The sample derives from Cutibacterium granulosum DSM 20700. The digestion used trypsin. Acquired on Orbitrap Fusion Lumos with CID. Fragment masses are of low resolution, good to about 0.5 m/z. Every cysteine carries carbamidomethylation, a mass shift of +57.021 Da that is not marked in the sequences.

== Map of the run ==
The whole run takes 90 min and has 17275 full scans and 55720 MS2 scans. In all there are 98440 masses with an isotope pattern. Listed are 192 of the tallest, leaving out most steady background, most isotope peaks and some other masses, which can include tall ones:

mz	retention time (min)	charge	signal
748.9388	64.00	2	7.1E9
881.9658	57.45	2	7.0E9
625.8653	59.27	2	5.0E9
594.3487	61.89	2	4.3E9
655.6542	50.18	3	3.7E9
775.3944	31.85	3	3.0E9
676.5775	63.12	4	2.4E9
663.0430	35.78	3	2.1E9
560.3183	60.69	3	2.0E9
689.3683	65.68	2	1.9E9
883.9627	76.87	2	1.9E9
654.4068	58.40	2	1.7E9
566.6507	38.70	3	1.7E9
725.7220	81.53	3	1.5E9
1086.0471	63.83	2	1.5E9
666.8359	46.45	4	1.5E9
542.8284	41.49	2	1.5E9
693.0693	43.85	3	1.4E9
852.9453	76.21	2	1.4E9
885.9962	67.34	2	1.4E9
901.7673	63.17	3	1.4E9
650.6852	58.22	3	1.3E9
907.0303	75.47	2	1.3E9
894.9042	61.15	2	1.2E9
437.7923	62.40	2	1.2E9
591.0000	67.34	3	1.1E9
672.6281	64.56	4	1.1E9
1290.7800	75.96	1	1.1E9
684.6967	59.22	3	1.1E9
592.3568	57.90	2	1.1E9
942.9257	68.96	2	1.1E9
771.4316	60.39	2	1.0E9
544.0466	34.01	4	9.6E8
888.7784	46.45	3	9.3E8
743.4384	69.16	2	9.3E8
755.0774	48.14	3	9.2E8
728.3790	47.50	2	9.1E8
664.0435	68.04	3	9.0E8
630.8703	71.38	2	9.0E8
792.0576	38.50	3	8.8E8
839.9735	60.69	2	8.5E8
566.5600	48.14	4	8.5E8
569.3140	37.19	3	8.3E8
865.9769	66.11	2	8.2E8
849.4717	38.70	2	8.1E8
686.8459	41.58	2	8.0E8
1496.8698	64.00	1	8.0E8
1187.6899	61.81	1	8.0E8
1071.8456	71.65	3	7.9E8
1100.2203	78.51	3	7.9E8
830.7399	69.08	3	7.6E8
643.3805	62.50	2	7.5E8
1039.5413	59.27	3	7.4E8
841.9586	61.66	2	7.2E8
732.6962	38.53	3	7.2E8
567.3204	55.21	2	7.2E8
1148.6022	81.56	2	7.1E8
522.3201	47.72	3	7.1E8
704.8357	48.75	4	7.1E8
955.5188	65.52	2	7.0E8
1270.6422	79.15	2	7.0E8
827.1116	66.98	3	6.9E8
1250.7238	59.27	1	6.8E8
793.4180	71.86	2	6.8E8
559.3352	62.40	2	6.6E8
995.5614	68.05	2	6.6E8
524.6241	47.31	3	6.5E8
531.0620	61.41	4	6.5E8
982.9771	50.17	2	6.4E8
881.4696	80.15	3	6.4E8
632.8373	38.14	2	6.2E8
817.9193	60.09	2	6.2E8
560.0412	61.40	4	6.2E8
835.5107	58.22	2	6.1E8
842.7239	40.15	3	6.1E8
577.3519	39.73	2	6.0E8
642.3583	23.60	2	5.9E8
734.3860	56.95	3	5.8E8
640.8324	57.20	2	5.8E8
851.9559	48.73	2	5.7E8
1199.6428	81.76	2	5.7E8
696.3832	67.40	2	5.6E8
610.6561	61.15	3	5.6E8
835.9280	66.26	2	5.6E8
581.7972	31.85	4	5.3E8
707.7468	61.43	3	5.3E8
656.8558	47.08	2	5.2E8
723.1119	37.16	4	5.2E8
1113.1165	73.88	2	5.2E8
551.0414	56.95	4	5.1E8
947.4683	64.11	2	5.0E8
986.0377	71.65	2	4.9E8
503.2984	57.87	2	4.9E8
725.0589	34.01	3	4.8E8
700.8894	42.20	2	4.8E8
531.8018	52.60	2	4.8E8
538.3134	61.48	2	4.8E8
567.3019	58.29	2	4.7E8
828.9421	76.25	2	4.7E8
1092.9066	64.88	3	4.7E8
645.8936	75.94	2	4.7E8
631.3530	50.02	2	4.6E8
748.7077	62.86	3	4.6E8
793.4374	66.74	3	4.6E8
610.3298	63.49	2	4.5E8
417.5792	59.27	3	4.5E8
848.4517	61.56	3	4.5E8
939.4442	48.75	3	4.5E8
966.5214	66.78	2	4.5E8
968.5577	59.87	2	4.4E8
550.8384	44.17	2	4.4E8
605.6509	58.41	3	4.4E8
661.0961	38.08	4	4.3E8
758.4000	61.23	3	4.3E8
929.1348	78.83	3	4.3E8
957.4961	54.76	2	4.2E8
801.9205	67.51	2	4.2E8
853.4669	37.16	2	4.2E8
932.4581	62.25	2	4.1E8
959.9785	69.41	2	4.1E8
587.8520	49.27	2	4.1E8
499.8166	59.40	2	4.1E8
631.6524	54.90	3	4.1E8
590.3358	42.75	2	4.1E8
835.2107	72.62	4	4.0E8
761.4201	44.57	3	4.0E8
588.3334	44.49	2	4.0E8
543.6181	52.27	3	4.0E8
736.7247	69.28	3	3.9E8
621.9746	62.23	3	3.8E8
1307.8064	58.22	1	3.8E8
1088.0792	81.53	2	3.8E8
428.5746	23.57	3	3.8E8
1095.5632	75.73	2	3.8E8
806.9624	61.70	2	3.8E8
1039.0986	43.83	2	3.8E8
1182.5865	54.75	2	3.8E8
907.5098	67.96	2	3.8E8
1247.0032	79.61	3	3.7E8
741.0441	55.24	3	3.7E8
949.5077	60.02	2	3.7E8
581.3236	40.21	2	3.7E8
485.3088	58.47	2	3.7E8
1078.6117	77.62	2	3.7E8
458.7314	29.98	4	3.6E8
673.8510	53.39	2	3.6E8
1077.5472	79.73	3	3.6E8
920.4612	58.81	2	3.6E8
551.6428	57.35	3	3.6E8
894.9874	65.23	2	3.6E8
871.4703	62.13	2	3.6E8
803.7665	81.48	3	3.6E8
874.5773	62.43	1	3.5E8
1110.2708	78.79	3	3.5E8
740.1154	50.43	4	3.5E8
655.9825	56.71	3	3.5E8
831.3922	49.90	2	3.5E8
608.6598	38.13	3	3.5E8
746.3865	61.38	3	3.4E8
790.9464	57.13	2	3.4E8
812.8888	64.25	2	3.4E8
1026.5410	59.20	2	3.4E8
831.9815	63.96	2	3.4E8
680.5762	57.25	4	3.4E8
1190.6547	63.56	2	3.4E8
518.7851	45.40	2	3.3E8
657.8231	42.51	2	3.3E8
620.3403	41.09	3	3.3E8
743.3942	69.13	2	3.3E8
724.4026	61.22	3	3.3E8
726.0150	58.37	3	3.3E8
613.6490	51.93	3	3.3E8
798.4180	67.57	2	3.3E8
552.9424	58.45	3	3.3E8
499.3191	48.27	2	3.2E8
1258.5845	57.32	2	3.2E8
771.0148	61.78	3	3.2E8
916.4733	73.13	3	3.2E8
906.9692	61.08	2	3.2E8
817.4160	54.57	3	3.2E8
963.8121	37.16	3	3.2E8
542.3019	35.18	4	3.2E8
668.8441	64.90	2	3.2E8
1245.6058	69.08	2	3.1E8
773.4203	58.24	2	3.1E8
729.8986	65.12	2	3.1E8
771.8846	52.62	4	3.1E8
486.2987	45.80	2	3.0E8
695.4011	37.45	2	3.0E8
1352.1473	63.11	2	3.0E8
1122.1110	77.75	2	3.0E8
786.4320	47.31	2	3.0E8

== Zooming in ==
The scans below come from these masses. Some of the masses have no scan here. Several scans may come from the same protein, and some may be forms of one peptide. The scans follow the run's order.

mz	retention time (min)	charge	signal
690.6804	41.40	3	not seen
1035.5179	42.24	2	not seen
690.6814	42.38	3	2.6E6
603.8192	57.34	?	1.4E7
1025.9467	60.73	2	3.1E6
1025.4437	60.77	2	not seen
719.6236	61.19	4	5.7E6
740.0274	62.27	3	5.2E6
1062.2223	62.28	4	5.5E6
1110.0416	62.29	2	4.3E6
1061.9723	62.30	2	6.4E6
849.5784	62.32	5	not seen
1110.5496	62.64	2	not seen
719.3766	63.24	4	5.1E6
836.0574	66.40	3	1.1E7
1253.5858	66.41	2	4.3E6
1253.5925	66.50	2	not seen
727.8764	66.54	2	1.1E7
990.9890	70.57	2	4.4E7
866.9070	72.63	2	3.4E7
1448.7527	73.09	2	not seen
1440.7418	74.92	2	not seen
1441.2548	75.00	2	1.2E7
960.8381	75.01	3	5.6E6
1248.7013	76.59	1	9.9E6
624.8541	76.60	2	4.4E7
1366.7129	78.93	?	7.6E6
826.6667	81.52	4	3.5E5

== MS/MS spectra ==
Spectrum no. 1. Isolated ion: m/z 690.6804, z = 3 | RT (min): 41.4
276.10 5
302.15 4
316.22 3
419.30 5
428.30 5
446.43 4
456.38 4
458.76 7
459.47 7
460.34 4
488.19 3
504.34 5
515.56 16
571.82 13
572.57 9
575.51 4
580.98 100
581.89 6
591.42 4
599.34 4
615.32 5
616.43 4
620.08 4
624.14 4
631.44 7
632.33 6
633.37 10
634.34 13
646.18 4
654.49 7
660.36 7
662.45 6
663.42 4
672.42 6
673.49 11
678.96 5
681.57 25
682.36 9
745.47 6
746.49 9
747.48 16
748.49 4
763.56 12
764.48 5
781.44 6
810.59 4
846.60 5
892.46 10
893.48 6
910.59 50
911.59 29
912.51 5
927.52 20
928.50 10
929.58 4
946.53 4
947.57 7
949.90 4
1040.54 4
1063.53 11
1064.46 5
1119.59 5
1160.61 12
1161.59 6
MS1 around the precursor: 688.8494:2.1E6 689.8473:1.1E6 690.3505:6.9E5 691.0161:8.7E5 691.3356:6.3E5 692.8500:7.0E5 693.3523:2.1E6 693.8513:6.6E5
ID: LHAAVLSAFPPGQSTSDDTR (90%)
Peak identities: 276.10 y2, 781.44 y7, 1063.53 y10, 1160.61 y11, 580.98 y11^2, 654.49 y12^2, 763.56 b8, 504.34 b10^2, 571.82 y11-H2O^2, 745.47 b8-H2O, 572.57 b12-H2O^2 or y11-NH3^2, 892.46 y8-NH3 or b9-H2O, 910.59 b9 or y18^2, 764.48 b8 iso1, 1064.46 y10 iso1

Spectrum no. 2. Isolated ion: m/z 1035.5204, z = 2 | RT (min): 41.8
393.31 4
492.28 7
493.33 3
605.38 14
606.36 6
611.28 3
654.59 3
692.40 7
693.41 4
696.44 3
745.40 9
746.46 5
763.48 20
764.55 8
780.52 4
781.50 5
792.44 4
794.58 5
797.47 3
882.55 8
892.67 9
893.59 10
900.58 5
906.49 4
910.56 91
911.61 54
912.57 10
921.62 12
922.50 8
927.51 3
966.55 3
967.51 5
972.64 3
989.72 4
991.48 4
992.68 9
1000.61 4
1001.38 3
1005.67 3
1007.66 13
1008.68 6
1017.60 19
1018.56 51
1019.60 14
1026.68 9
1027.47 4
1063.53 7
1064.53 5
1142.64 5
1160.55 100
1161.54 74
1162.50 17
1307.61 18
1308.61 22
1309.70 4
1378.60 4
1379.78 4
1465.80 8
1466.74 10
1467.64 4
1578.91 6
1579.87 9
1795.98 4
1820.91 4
Same neutral mass as scan 1, in a different charge state and at about the same time. Recurring here: scan 1's b8, y7, y10 and y11.
ID: LHAAVLSAFPPGQSTSDDTR (99%)
Peak identities: 781.50 y7, 966.55 y9, 1063.53 y10, 1160.55 y11, 1307.61 y12, 1378.60 y13, 1465.80 y14, 1578.91 y15, 393.31 b4, 492.28 b5, 605.38 b6, 692.40 b7, 763.48 b8, 910.56 b9, 1007.66 b10, 1142.64 y11-H2O, 745.40 b8-H2O, 892.67 b9-H2O, 989.72 b10-H2O, 882.55 a9, 1026.68 parent-H2O^2, 606.36 b6 iso1, 693.41 b7 iso1, 764.55 b8 iso1, 911.61 b9 iso1, 1008.68 b10 iso1, 1064.53 y10 iso1, 1161.54 y11 iso1

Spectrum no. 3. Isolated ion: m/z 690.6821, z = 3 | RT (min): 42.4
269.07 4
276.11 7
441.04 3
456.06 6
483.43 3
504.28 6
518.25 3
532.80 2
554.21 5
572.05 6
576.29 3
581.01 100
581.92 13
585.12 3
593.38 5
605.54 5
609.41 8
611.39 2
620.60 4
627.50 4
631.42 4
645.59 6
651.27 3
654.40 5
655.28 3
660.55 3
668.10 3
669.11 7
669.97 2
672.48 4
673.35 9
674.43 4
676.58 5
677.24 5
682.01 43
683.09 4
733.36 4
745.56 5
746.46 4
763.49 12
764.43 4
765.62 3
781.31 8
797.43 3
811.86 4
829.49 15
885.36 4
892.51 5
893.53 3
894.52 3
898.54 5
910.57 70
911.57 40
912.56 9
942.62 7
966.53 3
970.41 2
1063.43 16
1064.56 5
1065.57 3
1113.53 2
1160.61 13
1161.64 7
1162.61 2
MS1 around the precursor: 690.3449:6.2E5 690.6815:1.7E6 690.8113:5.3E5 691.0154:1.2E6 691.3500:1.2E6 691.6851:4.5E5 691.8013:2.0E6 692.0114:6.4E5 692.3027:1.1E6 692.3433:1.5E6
Same neutral mass as scan 2, in a different charge state. The peaks in common include scan 2's b6, b8, y7, y9, y10 and y11.
ID: LHAAVLSAFPPGQSTSDDTR (90%)
Peak identities: 276.11 y2, 593.38 y5, 781.31 y7, 966.53 y9, 1063.43 y10, 1160.61 y11, 581.01 y11^2, 654.40 y12^2, 733.36 y14^2, 605.54 b6, 763.49 b8, 504.28 b10^2, 576.29 y5-NH3, 910.57 b9 or y18^2, 764.43 b8 iso1, 1064.56 y10 iso1

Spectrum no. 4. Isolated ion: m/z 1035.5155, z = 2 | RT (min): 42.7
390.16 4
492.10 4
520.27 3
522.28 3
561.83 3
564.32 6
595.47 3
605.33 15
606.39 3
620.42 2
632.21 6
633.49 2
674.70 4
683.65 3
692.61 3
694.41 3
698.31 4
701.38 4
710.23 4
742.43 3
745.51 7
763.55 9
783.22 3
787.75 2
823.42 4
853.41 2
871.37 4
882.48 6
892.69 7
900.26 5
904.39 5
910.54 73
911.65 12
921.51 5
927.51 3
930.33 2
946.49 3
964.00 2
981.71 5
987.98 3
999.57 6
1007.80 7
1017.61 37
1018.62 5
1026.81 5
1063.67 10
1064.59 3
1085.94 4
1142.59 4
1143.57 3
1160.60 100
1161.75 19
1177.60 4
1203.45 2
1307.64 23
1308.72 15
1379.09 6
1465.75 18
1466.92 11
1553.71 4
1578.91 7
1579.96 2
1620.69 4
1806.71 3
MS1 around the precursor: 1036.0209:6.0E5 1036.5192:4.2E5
Same neutral mass as scan 1, at another charge. Shared peaks include scan 1's b8, y10 and y11.
ID: LHAAVLSAFPPGQSTSDDTR (90%)
Peak identities: 694.41 y6, 1063.67 y10, 1160.60 y11, 1307.64 y12, 1465.75 y14, 1578.91 y15, 605.33 b6, 692.61 b7, 763.55 b8, 910.54 b9, 1007.80 b10, 1142.59 y11-H2O, 745.51 b8-H2O, 892.69 b9-H2O, 882.48 a9, 606.39 b6 iso1, 911.65 b9 iso1, 1064.59 y10 iso1, 1308.72 y12 iso1, 1466.92 y14 iso1, 1579.96 y15 iso1

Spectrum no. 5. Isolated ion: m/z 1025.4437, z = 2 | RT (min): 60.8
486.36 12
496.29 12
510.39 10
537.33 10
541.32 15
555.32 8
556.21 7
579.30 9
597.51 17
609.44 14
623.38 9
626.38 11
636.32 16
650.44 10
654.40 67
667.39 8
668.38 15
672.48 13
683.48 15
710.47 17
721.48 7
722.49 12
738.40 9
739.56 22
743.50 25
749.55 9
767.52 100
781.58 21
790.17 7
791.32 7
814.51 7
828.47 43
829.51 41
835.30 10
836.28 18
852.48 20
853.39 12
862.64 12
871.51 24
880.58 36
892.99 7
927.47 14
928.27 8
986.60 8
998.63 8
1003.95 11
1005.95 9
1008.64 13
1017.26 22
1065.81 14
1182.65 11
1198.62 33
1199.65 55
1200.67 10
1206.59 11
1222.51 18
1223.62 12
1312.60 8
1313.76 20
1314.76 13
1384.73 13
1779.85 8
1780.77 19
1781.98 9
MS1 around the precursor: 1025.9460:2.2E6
ID: MFCDIANPDGTPSWADPR (90%)
Peak identities: 828.47 y7, 986.60 y9, 1198.62 y11, 1312.60 y12, 667.39 b5, 738.40 b6, 852.48 b7, 1222.51 b11, 626.38 y5-H2O, 721.48 b6-NH3, 835.30 b7-NH3, 710.47 a6, 853.39 b7 iso1, 1223.62 b11 iso1

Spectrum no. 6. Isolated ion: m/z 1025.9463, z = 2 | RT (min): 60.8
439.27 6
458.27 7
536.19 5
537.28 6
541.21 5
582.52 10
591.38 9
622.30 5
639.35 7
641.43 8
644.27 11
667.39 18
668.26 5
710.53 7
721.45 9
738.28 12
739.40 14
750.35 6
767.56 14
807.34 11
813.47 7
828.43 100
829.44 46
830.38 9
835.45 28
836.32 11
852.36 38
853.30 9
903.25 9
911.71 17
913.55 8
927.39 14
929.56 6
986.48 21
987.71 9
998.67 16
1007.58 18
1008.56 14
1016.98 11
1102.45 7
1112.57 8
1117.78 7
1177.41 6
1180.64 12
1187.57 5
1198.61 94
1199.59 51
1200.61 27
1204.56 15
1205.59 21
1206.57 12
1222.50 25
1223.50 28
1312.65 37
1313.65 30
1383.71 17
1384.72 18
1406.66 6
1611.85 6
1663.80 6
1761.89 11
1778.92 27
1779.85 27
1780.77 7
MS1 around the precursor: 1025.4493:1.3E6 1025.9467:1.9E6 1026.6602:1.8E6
ID: MFCDIANPDGTPSWADPR as its M+1 isotope (99%)
Peak identities: 458.27 y4, 644.27 y5, 828.43 y7, 929.56 y8, 986.48 y9, 1198.61 y11, 1312.65 y12, 1383.71 y13, 1611.85 y15, 439.27 b3, 667.39 b5, 738.28 b6, 852.36 b7, 1222.50 b11, 1406.66 b13, 1663.80 b15, 1180.64 y11-H2O, 536.19 b4-H2O, 537.28 b4-NH3, 835.45 b7-NH3, 1204.56 b11-H2O, 1205.59 b11-NH3, 639.35 a5, 668.26 b5 iso1, 829.44 y7 iso1, 836.32 b7-NH3 iso1, 853.30 b7 iso1, 1199.59 y11 iso1, 1206.57 b11-NH3 iso1, 1313.65 y12 iso1, 1384.72 y13 iso1

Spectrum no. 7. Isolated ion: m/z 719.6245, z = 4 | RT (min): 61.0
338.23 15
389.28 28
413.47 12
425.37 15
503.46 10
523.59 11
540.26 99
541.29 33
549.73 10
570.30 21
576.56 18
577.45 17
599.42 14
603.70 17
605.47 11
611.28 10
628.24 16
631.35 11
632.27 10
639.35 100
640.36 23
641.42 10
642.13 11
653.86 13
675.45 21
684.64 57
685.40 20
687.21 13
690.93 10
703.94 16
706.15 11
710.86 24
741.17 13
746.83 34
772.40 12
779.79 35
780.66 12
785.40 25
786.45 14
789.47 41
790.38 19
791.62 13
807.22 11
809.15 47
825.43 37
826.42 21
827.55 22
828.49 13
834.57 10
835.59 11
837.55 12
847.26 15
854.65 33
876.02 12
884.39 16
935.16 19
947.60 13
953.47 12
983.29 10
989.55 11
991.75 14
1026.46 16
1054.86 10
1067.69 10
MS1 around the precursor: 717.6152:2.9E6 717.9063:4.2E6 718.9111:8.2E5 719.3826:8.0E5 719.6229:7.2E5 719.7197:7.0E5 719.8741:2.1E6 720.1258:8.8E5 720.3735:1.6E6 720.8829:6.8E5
ID: HFIAGLLHHAPEITAVTNQWVN[Deamidated]SYR (98%)
Peak identities: 338.23 y2, 425.37 y3, 540.26 y4, 825.43 y6, 953.47 y7, 854.65 b16^2, 684.64 b19^3, 779.79 b21^3, 639.35 y5 or b6, 746.83 y19^3 or b20^3, 541.29 y4 iso1, 826.42 y6 iso1

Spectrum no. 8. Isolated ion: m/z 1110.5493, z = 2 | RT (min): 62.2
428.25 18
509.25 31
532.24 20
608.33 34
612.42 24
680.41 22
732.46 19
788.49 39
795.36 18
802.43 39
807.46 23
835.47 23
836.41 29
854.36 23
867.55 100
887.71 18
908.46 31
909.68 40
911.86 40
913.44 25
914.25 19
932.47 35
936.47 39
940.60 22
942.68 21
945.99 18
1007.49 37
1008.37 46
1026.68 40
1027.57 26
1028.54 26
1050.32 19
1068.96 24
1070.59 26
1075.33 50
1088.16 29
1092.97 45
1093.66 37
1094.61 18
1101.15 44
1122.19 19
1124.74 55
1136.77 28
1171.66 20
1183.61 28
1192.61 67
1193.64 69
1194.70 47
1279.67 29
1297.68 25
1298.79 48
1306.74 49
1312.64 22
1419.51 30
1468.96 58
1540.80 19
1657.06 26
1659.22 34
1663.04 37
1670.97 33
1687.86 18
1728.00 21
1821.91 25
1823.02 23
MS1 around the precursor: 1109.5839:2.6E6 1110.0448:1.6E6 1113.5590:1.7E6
ID: KAEYEEYLGQ[Deamidated]VTQFELDR as its M+1 isotope (70%); else KAEYEEYLGQVTQFELDR as its M+2 isotope (10%); else another sequence or form (20%)
The 1 Da shift has two readings: isotope or deamidation.
Peak identities for the leading candidate: 532.24 y4, 807.46 y6, 908.46 y7, 1007.49 y8, 1136.77 y9, 1193.64 y10, 1306.74 y11, 1728.00 y14, 945.99 y15^2, 913.44 b7, 1026.68 b8, 1540.80 b13, 1687.86 b14, 732.46 b6-H2O, 1101.15 parent-H2O^2, 914.25 b7 iso1, 1027.57 b8 iso1, 1194.70 y10 iso1

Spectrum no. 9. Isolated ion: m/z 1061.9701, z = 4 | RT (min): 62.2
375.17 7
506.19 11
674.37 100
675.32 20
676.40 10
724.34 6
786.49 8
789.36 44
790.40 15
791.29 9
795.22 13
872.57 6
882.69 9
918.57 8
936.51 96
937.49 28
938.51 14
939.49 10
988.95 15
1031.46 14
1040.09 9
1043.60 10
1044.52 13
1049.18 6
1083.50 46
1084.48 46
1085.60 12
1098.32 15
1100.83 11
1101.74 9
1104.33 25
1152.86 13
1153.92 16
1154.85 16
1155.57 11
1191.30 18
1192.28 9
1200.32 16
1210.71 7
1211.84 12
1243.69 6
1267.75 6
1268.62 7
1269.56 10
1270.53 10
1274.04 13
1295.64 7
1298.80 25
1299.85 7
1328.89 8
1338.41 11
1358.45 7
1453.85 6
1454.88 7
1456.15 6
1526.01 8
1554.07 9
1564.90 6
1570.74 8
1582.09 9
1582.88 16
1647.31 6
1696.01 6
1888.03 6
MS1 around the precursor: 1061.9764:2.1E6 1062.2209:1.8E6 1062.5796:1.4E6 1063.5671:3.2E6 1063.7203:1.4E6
ID: ATFMPKPFSQCPGSGMHTHVSLFEGDEN[Deamidated]AFFDPSDEAR (25%); else ATFMPKPFSQCPGSGMHTHVSLFEGDENAFFDPSDEAR as its M+1 isotope (20%); else ATFMPKPFSQ[Deamidated]CPGSGMHTHVSLFEGDENAFFDPSDEAR (15%); else another sequence or form (40%)
Peak identities for the leading candidate: 375.17 y3, 674.37 y6, 789.36 y7, 936.51 y8, 1083.50 y9, 1269.56 y11, 1570.74 y14, 1295.64 b11, 1200.32 b22^2, 1274.04 b23^2, 1338.41 b24^2, 1582.09 b29^2, 1031.46 b28^3 or y28-H2O^3, 1191.30 b22-H2O^2 or b32^3, 675.32 y6 iso1, 790.40 y7 iso1, 937.49 y8 iso1, 1270.53 y11 iso1

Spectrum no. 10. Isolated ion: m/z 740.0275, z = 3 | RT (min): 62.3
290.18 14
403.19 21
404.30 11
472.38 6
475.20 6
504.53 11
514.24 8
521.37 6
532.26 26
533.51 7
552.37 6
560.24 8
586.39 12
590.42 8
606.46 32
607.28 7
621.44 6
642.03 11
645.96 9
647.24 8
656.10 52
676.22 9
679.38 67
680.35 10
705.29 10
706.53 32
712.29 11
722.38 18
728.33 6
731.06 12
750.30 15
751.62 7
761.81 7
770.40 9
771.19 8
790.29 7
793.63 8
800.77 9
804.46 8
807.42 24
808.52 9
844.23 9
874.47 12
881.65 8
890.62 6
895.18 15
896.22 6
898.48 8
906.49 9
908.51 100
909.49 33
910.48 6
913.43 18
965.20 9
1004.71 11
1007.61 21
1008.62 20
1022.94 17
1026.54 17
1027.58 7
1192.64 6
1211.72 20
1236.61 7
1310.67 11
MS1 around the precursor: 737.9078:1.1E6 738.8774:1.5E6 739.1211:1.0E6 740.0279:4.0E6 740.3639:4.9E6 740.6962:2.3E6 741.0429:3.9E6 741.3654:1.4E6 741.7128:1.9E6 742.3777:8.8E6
ID: KAEYEEYLGQVTQFELDR (99%)
Peak identities: 290.18 y2, 403.19 y3, 532.26 y4, 679.38 y5, 807.42 y6, 908.51 y7, 1007.61 y8, 504.53 y8^2, 1192.64 y10, 621.44 b5, 750.30 b6, 913.43 b7, 1026.54 b8, 1211.72 b10, 606.46 b10^2, 1310.67 b11, 656.10 b11^2, 706.53 b12^2, 770.40 b13^2, 844.23 b14^2, 965.20 b16^2, 1022.94 b17^2, 890.62 y7-H2O, 475.20 b4-NH3, 722.38 a6, 680.35 y5 iso1, 808.52 y6 iso1, 909.49 y7 iso1, 1027.58 b8 iso1

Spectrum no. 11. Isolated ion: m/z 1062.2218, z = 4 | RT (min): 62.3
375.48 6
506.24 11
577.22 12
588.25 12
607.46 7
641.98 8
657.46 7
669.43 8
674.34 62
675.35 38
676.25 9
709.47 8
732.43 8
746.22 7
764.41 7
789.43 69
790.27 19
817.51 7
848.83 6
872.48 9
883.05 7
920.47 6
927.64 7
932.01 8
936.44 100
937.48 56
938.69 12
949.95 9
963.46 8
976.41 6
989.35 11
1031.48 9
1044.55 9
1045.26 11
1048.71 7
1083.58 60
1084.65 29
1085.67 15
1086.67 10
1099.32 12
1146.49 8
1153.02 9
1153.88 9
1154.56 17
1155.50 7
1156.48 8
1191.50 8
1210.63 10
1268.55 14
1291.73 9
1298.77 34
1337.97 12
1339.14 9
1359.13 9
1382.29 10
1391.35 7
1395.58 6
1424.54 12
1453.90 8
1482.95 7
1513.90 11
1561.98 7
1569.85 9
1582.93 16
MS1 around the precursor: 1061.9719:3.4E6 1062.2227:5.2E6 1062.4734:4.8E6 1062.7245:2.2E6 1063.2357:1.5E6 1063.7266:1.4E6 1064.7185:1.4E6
ID: ATFMPKPFSQCPGSGMHTHVSLFEGDENAFFDPSDEAR as its M+2 isotope (70%); else ATFMPKPFSQ[Deamidated]CPGSGMHTHVSLFEGDENAFFDPSDEAR as its M+1 isotope (15%); else another sequence or form (15%)
The 1 Da shift has two readings: isotope or deamidation.
Peak identities for the leading candidate: 577.22 y5, 674.34 y6, 789.43 y7, 936.44 y8, 1083.58 y9, 1154.56 y10, 1268.55 y11, 920.47 b8, 1337.97 b24^2, 1424.54 b26^2, 949.95 b26^3, 657.46 y6-NH3, 790.27 y7 iso1, 937.48 y8 iso1, 1084.65 y9 iso1, 1155.50 y10 iso1

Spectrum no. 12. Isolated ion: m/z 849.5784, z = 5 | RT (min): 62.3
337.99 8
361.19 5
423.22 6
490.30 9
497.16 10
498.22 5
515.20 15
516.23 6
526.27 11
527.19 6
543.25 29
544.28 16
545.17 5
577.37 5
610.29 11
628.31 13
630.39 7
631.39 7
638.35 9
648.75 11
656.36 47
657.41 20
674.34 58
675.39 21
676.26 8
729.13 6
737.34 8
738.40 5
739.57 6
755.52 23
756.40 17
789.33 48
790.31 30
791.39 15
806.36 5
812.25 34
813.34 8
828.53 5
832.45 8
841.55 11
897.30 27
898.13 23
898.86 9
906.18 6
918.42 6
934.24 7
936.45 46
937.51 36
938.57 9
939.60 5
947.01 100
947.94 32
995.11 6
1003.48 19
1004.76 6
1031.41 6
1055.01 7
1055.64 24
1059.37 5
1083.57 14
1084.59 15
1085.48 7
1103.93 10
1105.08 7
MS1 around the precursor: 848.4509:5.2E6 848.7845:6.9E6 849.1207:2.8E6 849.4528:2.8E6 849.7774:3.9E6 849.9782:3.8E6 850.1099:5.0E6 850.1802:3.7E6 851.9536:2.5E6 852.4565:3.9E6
ID: ATFMPKPFSQCPGSGMHTHVSLFEGDENAFFDPSDEAR (60%); else another sequence or form (40%)
Peak identities: 490.30 y4, 577.37 y5, 674.34 y6, 789.33 y7, 936.45 y8, 1083.57 y9, 656.36 y6-H2O, 918.42 y8-H2O, 755.52 b7-H2O or y20-H2O^3, 657.41 y6-H2O iso1, 675.39 y6 iso1, 790.31 y7 iso1

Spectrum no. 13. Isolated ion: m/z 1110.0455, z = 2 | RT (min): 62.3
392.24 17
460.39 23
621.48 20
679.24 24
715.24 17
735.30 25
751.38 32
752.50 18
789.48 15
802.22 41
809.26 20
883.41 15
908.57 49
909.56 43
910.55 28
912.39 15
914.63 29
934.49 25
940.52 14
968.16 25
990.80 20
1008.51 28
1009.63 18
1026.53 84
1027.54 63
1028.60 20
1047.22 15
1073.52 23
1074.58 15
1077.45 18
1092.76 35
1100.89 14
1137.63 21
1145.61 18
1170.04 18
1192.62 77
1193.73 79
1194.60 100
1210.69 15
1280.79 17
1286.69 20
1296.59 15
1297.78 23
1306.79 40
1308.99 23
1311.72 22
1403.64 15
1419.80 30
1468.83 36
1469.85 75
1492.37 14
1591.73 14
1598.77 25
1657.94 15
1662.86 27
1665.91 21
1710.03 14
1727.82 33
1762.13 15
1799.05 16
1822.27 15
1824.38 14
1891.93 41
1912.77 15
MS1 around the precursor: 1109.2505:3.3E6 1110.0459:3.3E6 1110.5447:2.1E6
ID: KAEYEEYLGQ[Deamidated]VTQFELDR (30%); else KAEYEEYLGQVTQ[Deamidated]FELDR (10%); else another sequence or form (60%)
Peak identities for the leading candidate: 679.24 y5, 908.57 y7, 1193.73 y10, 1306.79 y11, 1469.85 y12, 1598.77 y13, 1727.82 y14, 621.48 b5, 1026.53 b8, 1311.72 b11, 789.48 y6-H2O, 1008.51 b8-H2O, 1194.60 b10-H2O, 1027.54 b8 iso1

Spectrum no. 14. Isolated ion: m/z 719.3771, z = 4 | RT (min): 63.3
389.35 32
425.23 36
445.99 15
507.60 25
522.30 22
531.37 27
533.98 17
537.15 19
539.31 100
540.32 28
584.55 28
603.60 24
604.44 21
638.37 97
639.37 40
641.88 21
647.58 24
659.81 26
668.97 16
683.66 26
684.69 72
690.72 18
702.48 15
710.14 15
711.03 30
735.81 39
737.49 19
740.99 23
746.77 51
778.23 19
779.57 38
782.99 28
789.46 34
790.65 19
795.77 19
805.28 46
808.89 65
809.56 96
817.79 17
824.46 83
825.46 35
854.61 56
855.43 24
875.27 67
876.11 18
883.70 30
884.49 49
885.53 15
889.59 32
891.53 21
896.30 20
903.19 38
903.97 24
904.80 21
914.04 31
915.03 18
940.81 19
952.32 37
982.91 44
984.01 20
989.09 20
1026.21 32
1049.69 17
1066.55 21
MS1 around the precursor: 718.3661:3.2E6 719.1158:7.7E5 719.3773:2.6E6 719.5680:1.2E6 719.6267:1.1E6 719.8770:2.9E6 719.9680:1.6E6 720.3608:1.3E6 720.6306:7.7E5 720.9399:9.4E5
Relative to scan 7, the neutral mass is about 0.99 Da lighter. Shared peaks include scan 7's b16^2, b19^3, b21^3 and y3.
ID: HFIAGLLHHAPEITAVTNQWVNSYR (99%)
Peak identities: 425.23 y3, 539.31 y4, 638.37 y5, 824.46 y6, 1066.55 y8, 533.98 y8^2, 584.55 y9^2, 805.28 b15^2, 854.61 b16^2, 1026.21 b19^2, 684.69 b19^3, 779.57 b21^3, 522.30 y4-NH3, 889.59 y15^2 or b8, 540.32 y4 iso1, 825.46 y6 iso1

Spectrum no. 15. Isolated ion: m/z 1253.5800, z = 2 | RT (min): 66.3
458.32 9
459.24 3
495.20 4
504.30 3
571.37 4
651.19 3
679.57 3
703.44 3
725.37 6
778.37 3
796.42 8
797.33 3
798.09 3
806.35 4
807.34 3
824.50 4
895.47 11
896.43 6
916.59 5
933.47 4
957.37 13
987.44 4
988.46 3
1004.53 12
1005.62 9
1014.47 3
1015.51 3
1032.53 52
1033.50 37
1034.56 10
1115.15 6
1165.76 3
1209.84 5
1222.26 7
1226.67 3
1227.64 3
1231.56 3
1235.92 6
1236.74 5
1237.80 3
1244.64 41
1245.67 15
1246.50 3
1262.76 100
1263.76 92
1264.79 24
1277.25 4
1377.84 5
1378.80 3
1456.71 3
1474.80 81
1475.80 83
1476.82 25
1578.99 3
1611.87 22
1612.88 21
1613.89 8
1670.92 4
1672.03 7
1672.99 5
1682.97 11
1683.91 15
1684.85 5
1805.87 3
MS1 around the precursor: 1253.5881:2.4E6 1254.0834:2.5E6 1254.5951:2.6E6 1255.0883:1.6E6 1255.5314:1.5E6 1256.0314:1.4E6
ID: VYESDMVAHPDPSTFQMLPWR (99%)
Peak identities: 458.32 y3, 571.37 y4, 1165.76 y9, 1262.76 y10, 1377.84 y11, 1474.80 y12, 1611.87 y13, 1682.97 y14, 957.37 y16^2, 725.37 b6, 824.50 b7, 895.47 b8, 1032.53 b9, 1456.71 y12-H2O, 1014.47 b9-H2O, 1226.67 b11-H2O, 796.42 a7, 1004.53 a9, 459.24 y3 iso1, 896.43 b8 iso1, 1033.50 b9 iso1, 1263.76 y10 iso1, 1378.80 y11 iso1, 1475.80 y12 iso1, 1612.88 y13 iso1

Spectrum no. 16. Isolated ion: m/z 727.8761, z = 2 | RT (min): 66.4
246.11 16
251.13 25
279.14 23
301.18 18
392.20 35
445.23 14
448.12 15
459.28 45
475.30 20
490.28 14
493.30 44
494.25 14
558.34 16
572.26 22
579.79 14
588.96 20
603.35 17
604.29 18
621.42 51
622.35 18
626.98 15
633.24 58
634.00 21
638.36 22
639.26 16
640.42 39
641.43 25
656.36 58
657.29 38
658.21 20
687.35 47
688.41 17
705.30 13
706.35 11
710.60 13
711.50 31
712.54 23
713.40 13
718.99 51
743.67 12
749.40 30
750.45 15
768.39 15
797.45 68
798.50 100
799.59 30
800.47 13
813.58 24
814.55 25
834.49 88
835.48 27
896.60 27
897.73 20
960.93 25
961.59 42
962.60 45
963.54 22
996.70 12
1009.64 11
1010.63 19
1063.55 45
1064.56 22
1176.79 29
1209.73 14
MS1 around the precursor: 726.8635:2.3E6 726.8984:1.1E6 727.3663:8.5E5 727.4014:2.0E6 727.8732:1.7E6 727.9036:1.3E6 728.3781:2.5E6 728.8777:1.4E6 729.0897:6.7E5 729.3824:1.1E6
ID: MFLTQFDINVAR (99%)
Peak identities: 246.11 y2, 459.28 y4, 572.26 y5, 687.35 y6, 834.49 y7, 962.60 y8, 1063.55 y9, 1176.79 y10, 588.96 y10^2, 279.14 b2, 392.20 b3, 493.30 b4, 621.42 b5, 768.39 b6, 1209.73 b10, 475.30 b4-H2O, 603.35 b5-H2O, 604.29 b5-NH3, 251.13 a2, 718.99 parent-H2O^2, 494.25 b4 iso1, 622.35 b5 iso1, 688.41 y6 iso1, 835.48 y7 iso1, 963.54 y8 iso1, 1064.56 y9 iso1

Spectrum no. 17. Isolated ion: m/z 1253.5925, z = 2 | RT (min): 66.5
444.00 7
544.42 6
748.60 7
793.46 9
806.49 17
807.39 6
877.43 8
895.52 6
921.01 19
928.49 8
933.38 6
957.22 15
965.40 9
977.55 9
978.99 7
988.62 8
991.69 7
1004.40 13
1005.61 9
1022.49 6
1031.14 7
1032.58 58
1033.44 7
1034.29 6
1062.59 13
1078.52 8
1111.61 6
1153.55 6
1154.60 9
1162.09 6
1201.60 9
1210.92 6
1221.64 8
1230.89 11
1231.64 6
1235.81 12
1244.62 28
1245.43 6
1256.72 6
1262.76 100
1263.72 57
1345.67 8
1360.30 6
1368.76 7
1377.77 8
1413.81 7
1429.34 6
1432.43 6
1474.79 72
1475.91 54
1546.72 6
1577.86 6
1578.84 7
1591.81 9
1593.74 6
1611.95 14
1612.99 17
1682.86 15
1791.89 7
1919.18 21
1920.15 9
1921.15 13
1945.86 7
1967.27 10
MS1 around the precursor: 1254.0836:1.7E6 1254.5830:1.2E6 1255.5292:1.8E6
The same precursor as scan 15 and at about the same time. The peaks in common include scan 15's b8, b9, y10, y11, y12, y13, y14 and y16^2.
ID: VYESDMVAHPDPSTFQMLPWR (90%)
Peak identities: 977.55 y7, 1078.52 y8, 1262.76 y10, 1377.77 y11, 1474.79 y12, 1611.95 y13, 1682.86 y14, 957.22 y16^2, 895.52 b8, 1032.58 b9, 1593.74 y13-H2O, 877.43 b8-H2O, 1111.61 b10-H2O, 1004.40 a9, 806.49 b7-H2O or y13^2, 1033.44 b9 iso1, 1263.72 y10 iso1, 1475.91 y12 iso1, 1612.99 y13 iso1

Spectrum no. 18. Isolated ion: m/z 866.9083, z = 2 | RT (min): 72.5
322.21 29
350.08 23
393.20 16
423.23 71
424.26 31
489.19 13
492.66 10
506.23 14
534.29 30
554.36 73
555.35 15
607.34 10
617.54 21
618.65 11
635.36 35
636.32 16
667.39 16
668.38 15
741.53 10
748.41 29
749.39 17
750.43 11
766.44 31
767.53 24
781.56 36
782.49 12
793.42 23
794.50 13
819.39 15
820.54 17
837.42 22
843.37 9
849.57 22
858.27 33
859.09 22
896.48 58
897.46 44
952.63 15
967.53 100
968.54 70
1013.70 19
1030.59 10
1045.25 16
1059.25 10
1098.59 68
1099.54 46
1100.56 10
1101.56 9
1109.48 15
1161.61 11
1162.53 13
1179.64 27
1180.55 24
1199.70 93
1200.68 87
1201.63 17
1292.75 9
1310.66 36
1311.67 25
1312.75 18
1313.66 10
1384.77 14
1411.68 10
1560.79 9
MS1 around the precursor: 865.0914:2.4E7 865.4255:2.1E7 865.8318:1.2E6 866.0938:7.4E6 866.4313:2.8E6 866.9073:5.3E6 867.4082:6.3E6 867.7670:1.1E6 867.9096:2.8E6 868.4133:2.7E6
ID: YADALTMADNIMTFR (99%)
Peak identities: 423.23 y3, 554.36 y4, 667.39 y5, 781.56 y6, 896.48 y7, 967.53 y8, 1098.59 y9, 1199.70 y10, 1312.75 y11, 350.08 b3, 534.29 b5, 635.36 b6, 766.44 b7, 837.42 b8, 1179.64 b11, 1310.66 b12, 1411.68 b13, 748.41 b7-H2O, 819.39 b8-H2O, 1161.61 b11-H2O, 1162.53 b11-NH3, 393.20 a4, 506.23 a5, 607.34 a6, 322.21 y2 or a3, 858.27 parent-H2O^2, 555.35 y4 iso1, 636.32 b6 iso1, 749.39 b7-H2O iso1, 782.49 y6 iso1, 968.54 y8 iso1, 1099.54 y9 iso1, 1180.55 b11 iso1, 1200.68 y10 iso1, 1311.67 b12 iso1, 1313.66 y11 iso1

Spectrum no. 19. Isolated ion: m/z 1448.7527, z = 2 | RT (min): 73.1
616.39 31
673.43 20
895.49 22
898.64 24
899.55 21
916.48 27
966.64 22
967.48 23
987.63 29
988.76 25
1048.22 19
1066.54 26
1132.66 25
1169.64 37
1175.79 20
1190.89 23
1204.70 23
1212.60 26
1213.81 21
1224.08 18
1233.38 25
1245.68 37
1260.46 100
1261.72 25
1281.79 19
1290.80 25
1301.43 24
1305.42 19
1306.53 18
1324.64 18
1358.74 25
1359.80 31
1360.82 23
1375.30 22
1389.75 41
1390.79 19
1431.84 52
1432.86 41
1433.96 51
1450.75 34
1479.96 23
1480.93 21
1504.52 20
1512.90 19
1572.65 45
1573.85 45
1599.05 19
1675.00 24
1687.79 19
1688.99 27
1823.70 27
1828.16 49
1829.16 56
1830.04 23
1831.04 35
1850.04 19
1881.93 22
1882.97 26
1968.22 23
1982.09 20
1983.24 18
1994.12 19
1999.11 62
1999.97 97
ID: LM[Oxidation]IVSPLQPDLTTLNEQAGWSTGVPGR (90%)
Peak identities: 673.43 y7, 916.48 y9, 987.63 y10, 1358.74 y13, 1572.65 y15, 1999.11 y19, 1212.60 y23^2, 898.64 b8, 1324.64 b12, 1982.09 y19-NH3, 967.48 a9, 1983.24 y19-NH3 iso1

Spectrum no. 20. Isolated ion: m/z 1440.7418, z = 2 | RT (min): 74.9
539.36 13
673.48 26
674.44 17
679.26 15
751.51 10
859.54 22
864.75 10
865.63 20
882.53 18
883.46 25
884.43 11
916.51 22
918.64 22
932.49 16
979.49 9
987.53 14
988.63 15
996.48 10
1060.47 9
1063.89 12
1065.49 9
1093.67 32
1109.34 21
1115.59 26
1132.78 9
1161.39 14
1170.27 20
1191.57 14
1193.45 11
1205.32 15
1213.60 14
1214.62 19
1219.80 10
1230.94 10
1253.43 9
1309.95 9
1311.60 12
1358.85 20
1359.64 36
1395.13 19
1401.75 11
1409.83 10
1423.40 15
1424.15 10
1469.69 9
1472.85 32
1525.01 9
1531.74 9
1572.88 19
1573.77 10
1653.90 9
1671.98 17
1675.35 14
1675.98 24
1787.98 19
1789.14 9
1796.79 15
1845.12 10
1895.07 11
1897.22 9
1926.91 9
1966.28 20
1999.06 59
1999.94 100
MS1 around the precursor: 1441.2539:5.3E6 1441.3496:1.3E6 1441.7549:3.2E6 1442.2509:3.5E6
Against scan 19, the neutral mass is about 16.02 Da lighter. The peaks in common include that scan's y7, y9, y10, y13, y15 and y19. Shifted by that mass: scan 19's b8 to 882.53.
ID: LMIVSPLQPDLTTLNEQAGWSTGVPGR (90%)
Peak identities: 673.48 y7, 859.54 y8, 916.51 y9, 987.53 y10, 1115.59 y11, 1358.85 y13, 1572.88 y15, 1999.06 y19, 882.53 b8, 1409.83 b13, 865.63 b8-NH3, 1573.77 y15 iso1

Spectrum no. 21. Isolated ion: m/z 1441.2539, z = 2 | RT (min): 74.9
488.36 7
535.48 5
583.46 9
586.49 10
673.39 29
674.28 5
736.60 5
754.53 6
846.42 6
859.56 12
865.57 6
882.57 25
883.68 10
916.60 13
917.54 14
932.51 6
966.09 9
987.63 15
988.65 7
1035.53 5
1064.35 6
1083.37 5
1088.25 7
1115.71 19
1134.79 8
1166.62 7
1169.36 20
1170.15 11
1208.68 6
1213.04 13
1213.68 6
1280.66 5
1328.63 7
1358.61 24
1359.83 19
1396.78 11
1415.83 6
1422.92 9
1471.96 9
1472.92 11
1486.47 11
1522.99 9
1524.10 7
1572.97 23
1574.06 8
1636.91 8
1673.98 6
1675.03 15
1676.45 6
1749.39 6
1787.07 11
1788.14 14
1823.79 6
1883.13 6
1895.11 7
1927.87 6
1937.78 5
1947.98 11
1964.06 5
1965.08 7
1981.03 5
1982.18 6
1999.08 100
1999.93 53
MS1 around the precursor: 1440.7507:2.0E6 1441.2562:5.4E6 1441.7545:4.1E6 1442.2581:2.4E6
ID: LMIVSPLQPDLTTLNEQAGWSTGVPGR as its M+1 isotope (98%)
Peak identities: 586.49 y6, 673.39 y7, 859.56 y8, 916.60 y9, 987.63 y10, 1115.71 y11, 1358.61 y13, 1471.96 y14, 1572.97 y15, 1673.98 y16, 1787.07 y17, 1999.08 y19, 1064.35 y20^2, 1169.36 y22^2, 1213.04 y23^2, 754.53 b7, 882.57 b8, 1522.99 b14, 1636.91 b15, 1965.08 b18, 1981.03 y19-H2O, 736.60 b7-H2O, 865.57 b8-NH3, 674.28 y7 iso1, 883.68 b8 iso1, 988.65 y10 iso1, 1524.10 b14 iso1, 1574.06 y15 iso1, 1788.14 y17 iso1, 1999.93 y19 iso1

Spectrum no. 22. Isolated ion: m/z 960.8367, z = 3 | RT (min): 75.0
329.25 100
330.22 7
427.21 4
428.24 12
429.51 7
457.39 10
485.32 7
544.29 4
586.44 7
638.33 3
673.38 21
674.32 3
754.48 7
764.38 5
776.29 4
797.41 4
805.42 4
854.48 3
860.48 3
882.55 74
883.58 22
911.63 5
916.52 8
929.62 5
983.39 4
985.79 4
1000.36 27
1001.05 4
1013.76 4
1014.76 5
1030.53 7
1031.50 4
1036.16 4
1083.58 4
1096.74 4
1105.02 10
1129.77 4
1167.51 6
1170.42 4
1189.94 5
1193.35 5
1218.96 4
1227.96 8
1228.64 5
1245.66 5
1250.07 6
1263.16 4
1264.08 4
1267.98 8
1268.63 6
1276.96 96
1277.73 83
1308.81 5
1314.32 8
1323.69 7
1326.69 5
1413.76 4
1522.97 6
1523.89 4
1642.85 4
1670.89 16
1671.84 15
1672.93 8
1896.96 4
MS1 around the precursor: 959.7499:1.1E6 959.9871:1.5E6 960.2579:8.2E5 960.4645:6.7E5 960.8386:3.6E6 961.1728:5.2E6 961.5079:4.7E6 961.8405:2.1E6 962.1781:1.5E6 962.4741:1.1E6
The same neutral mass as scan 20, in a different charge state and at about the same time. Shared peaks include scan 20's b8, y7 and y9.
ID: LMIVSPLQPDLTTLNEQAGWSTGVPGR (90%)
Peak identities: 329.25 y3, 428.24 y4, 485.32 y5, 586.44 y6, 673.38 y7, 916.52 y9, 1000.36 y19^2, 457.39 b4, 544.29 b5, 754.48 b7, 882.55 b8, 1308.81 b12, 1522.97 b14, 1105.02 b20^2, 1276.96 b24^2, 674.32 y7 iso1, 1523.89 b14 iso1

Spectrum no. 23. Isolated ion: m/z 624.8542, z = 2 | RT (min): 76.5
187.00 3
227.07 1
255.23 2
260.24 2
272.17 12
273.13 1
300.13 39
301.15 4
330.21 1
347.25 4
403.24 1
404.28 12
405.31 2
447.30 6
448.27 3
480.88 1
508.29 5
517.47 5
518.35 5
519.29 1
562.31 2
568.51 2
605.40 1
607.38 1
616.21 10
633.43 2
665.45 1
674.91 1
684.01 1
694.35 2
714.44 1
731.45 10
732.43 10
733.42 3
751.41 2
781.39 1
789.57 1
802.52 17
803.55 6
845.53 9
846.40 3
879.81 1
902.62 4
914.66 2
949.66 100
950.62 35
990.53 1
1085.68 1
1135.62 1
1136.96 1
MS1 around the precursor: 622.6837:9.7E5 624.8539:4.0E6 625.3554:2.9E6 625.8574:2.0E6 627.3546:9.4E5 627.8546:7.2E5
ID: LWFADVLGSLK (99%)
Peak identities: 260.24 y2, 347.25 y3, 404.28 y4, 517.47 y5, 731.45 y7, 802.52 y8, 949.66 y9, 300.13 b2, 447.30 b3, 518.35 b4, 732.43 b6, 845.53 b7, 902.62 b8, 272.17 a2, 616.21 parent-H2O^2, 405.31 y4 iso1, 519.29 b4 iso1, 733.42 b6 iso1, 803.55 y8 iso1, 846.40 b7 iso1, 950.62 y9 iso1

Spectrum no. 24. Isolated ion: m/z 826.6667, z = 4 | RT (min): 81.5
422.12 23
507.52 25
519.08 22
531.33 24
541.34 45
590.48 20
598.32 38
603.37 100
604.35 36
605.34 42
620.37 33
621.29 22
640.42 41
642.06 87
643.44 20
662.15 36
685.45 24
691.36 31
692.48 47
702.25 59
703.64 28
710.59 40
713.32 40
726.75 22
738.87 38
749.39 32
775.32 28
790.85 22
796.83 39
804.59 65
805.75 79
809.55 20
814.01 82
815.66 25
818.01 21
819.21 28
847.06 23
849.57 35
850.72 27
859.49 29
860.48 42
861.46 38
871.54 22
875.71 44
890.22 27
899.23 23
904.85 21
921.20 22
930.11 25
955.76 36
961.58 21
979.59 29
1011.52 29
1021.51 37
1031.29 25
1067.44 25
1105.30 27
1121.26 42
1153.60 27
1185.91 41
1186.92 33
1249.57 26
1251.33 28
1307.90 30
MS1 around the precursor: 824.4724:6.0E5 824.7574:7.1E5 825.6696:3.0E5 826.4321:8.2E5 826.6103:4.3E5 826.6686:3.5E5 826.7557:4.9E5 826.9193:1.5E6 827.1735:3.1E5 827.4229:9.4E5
ID: HLGQAIALMEDSELVAETLGEHVFDYFLR (90%)
Peak identities: 598.32 y4, 713.32 y5, 860.48 y6, 642.06 y10^2, 620.37 b6, 691.36 b7, 590.48 b11^2, 904.85 b17^2, 1011.52 b19^2, 815.66 b23^3, 1249.57 b12-NH3, 804.59 b15^2 or b8

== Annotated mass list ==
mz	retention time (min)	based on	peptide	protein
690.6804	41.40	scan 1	LHAAVLSAFPPGQSTSDDTR	CRISPR-associated Cse3 family protein (U1FGK8)
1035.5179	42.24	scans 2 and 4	LHAAVLSAFPPGQSTSDDTR	CRISPR-associated Cse3 family protein (U1FGK8)
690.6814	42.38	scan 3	LHAAVLSAFPPGQSTSDDTR	CRISPR-associated Cse3 family protein (U1FGK8)
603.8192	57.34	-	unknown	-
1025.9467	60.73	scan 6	MFCDIANPDGTPSWADPR as its M+1 isotope	Glutamine synthetase (A0A9X5LTL6)
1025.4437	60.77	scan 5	MFCDIANPDGTPSWADPR	Glutamine synthetase (A0A9X5LTL6)
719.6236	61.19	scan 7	HFIAGLLHHAPEITAVTNQWVN[Deamidated]SYR	Glutamine synthetase (A0A9X5LTL6)
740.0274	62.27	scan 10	KAEYEEYLGQVTQFELDR	Glutamine synthetase (A0A9X5LTL6)
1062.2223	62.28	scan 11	ATFMPKPFSQCPGSGMHTHVSLFEGDENAFFDPSDEAR as its M+2 isotope (uncertain)	Glutamine synthetase (A0A9X5LTL6)
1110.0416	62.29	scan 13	KAEYEEYLGQ[Deamidated]VTQFELDR (only a guess)	Glutamine synthetase (A0A9X5LTL6), if the peptide is right
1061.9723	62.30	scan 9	ATFMPKPFSQCPGSGMHTHVSLFEGDEN[Deamidated]AFFDPSDEAR (only a guess)	Glutamine synthetase (A0A9X5LTL6), if the peptide is right
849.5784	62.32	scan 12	ATFMPKPFSQCPGSGMHTHVSLFEGDENAFFDPSDEAR (uncertain)	Glutamine synthetase (A0A9X5LTL6), if the peptide is right
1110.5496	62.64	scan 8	KAEYEEYLGQ[Deamidated]VTQFELDR as its M+1 isotope (uncertain)	Glutamine synthetase (A0A9X5LTL6), if the peptide is right
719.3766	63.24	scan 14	HFIAGLLHHAPEITAVTNQWVNSYR	Glutamine synthetase (A0A9X5LTL6)
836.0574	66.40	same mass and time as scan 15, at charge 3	VYESDMVAHPDPSTFQMLPWR	Glutamine synthetase (A0A9X5LTL6)
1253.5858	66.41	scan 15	VYESDMVAHPDPSTFQMLPWR	Glutamine synthetase (A0A9X5LTL6)
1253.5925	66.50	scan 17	VYESDMVAHPDPSTFQMLPWR	Glutamine synthetase (A0A9X5LTL6)
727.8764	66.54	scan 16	MFLTQFDINVAR	CRISPR-associated Cse3 family protein (U1FGK8)
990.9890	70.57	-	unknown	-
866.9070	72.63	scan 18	YADALTMADNIMTFR	Glutamine synthetase (A0A9X5LTL6)
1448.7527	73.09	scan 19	LM[Oxidation]IVSPLQPDLTTLNEQAGWSTGVPGR	CRISPR-associated Cse3 family protein (U1FGK8)
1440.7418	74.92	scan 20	LMIVSPLQPDLTTLNEQAGWSTGVPGR	CRISPR-associated Cse3 family protein (U1FGK8)
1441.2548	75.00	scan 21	LMIVSPLQPDLTTLNEQAGWSTGVPGR as its M+1 isotope	CRISPR-associated Cse3 family protein (U1FGK8)
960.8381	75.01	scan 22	LMIVSPLQPDLTTLNEQAGWSTGVPGR	CRISPR-associated Cse3 family protein (U1FGK8)
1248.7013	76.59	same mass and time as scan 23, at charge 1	LWFADVLGSLK	Glutamine synthetase (A0A9X5LTL6)
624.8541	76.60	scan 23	LWFADVLGSLK	Glutamine synthetase (A0A9X5LTL6)
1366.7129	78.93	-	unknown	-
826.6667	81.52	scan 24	HLGQAIALMEDSELVAETLGEHVFDYFLR	Glutamine synthetase (A0A9X5LTL6)

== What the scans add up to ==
- Scans 1, 2, 3, 4, 16, 19, 20, 21 and 22: 3 peptides of CRISPR-associated Cse3 family protein (H641_00664, U1FGK8). These scans cover residues 1-12, 25-44 and 60-86 of its 217 residues.
- Scans 5, 6, 7, 10, 11, 14, 15, 17, 18, 23 and 24: 8 peptides of Glutamine synthetase (L860_08205, A0A9X5LTL6). These scans cover residues 11-21, 51-71, 79-96, 187-201, 215-252, 259-283, 380-408 and 411-428 of its 433 residues. Scans 8, 9, 12 and 13 may belong here too.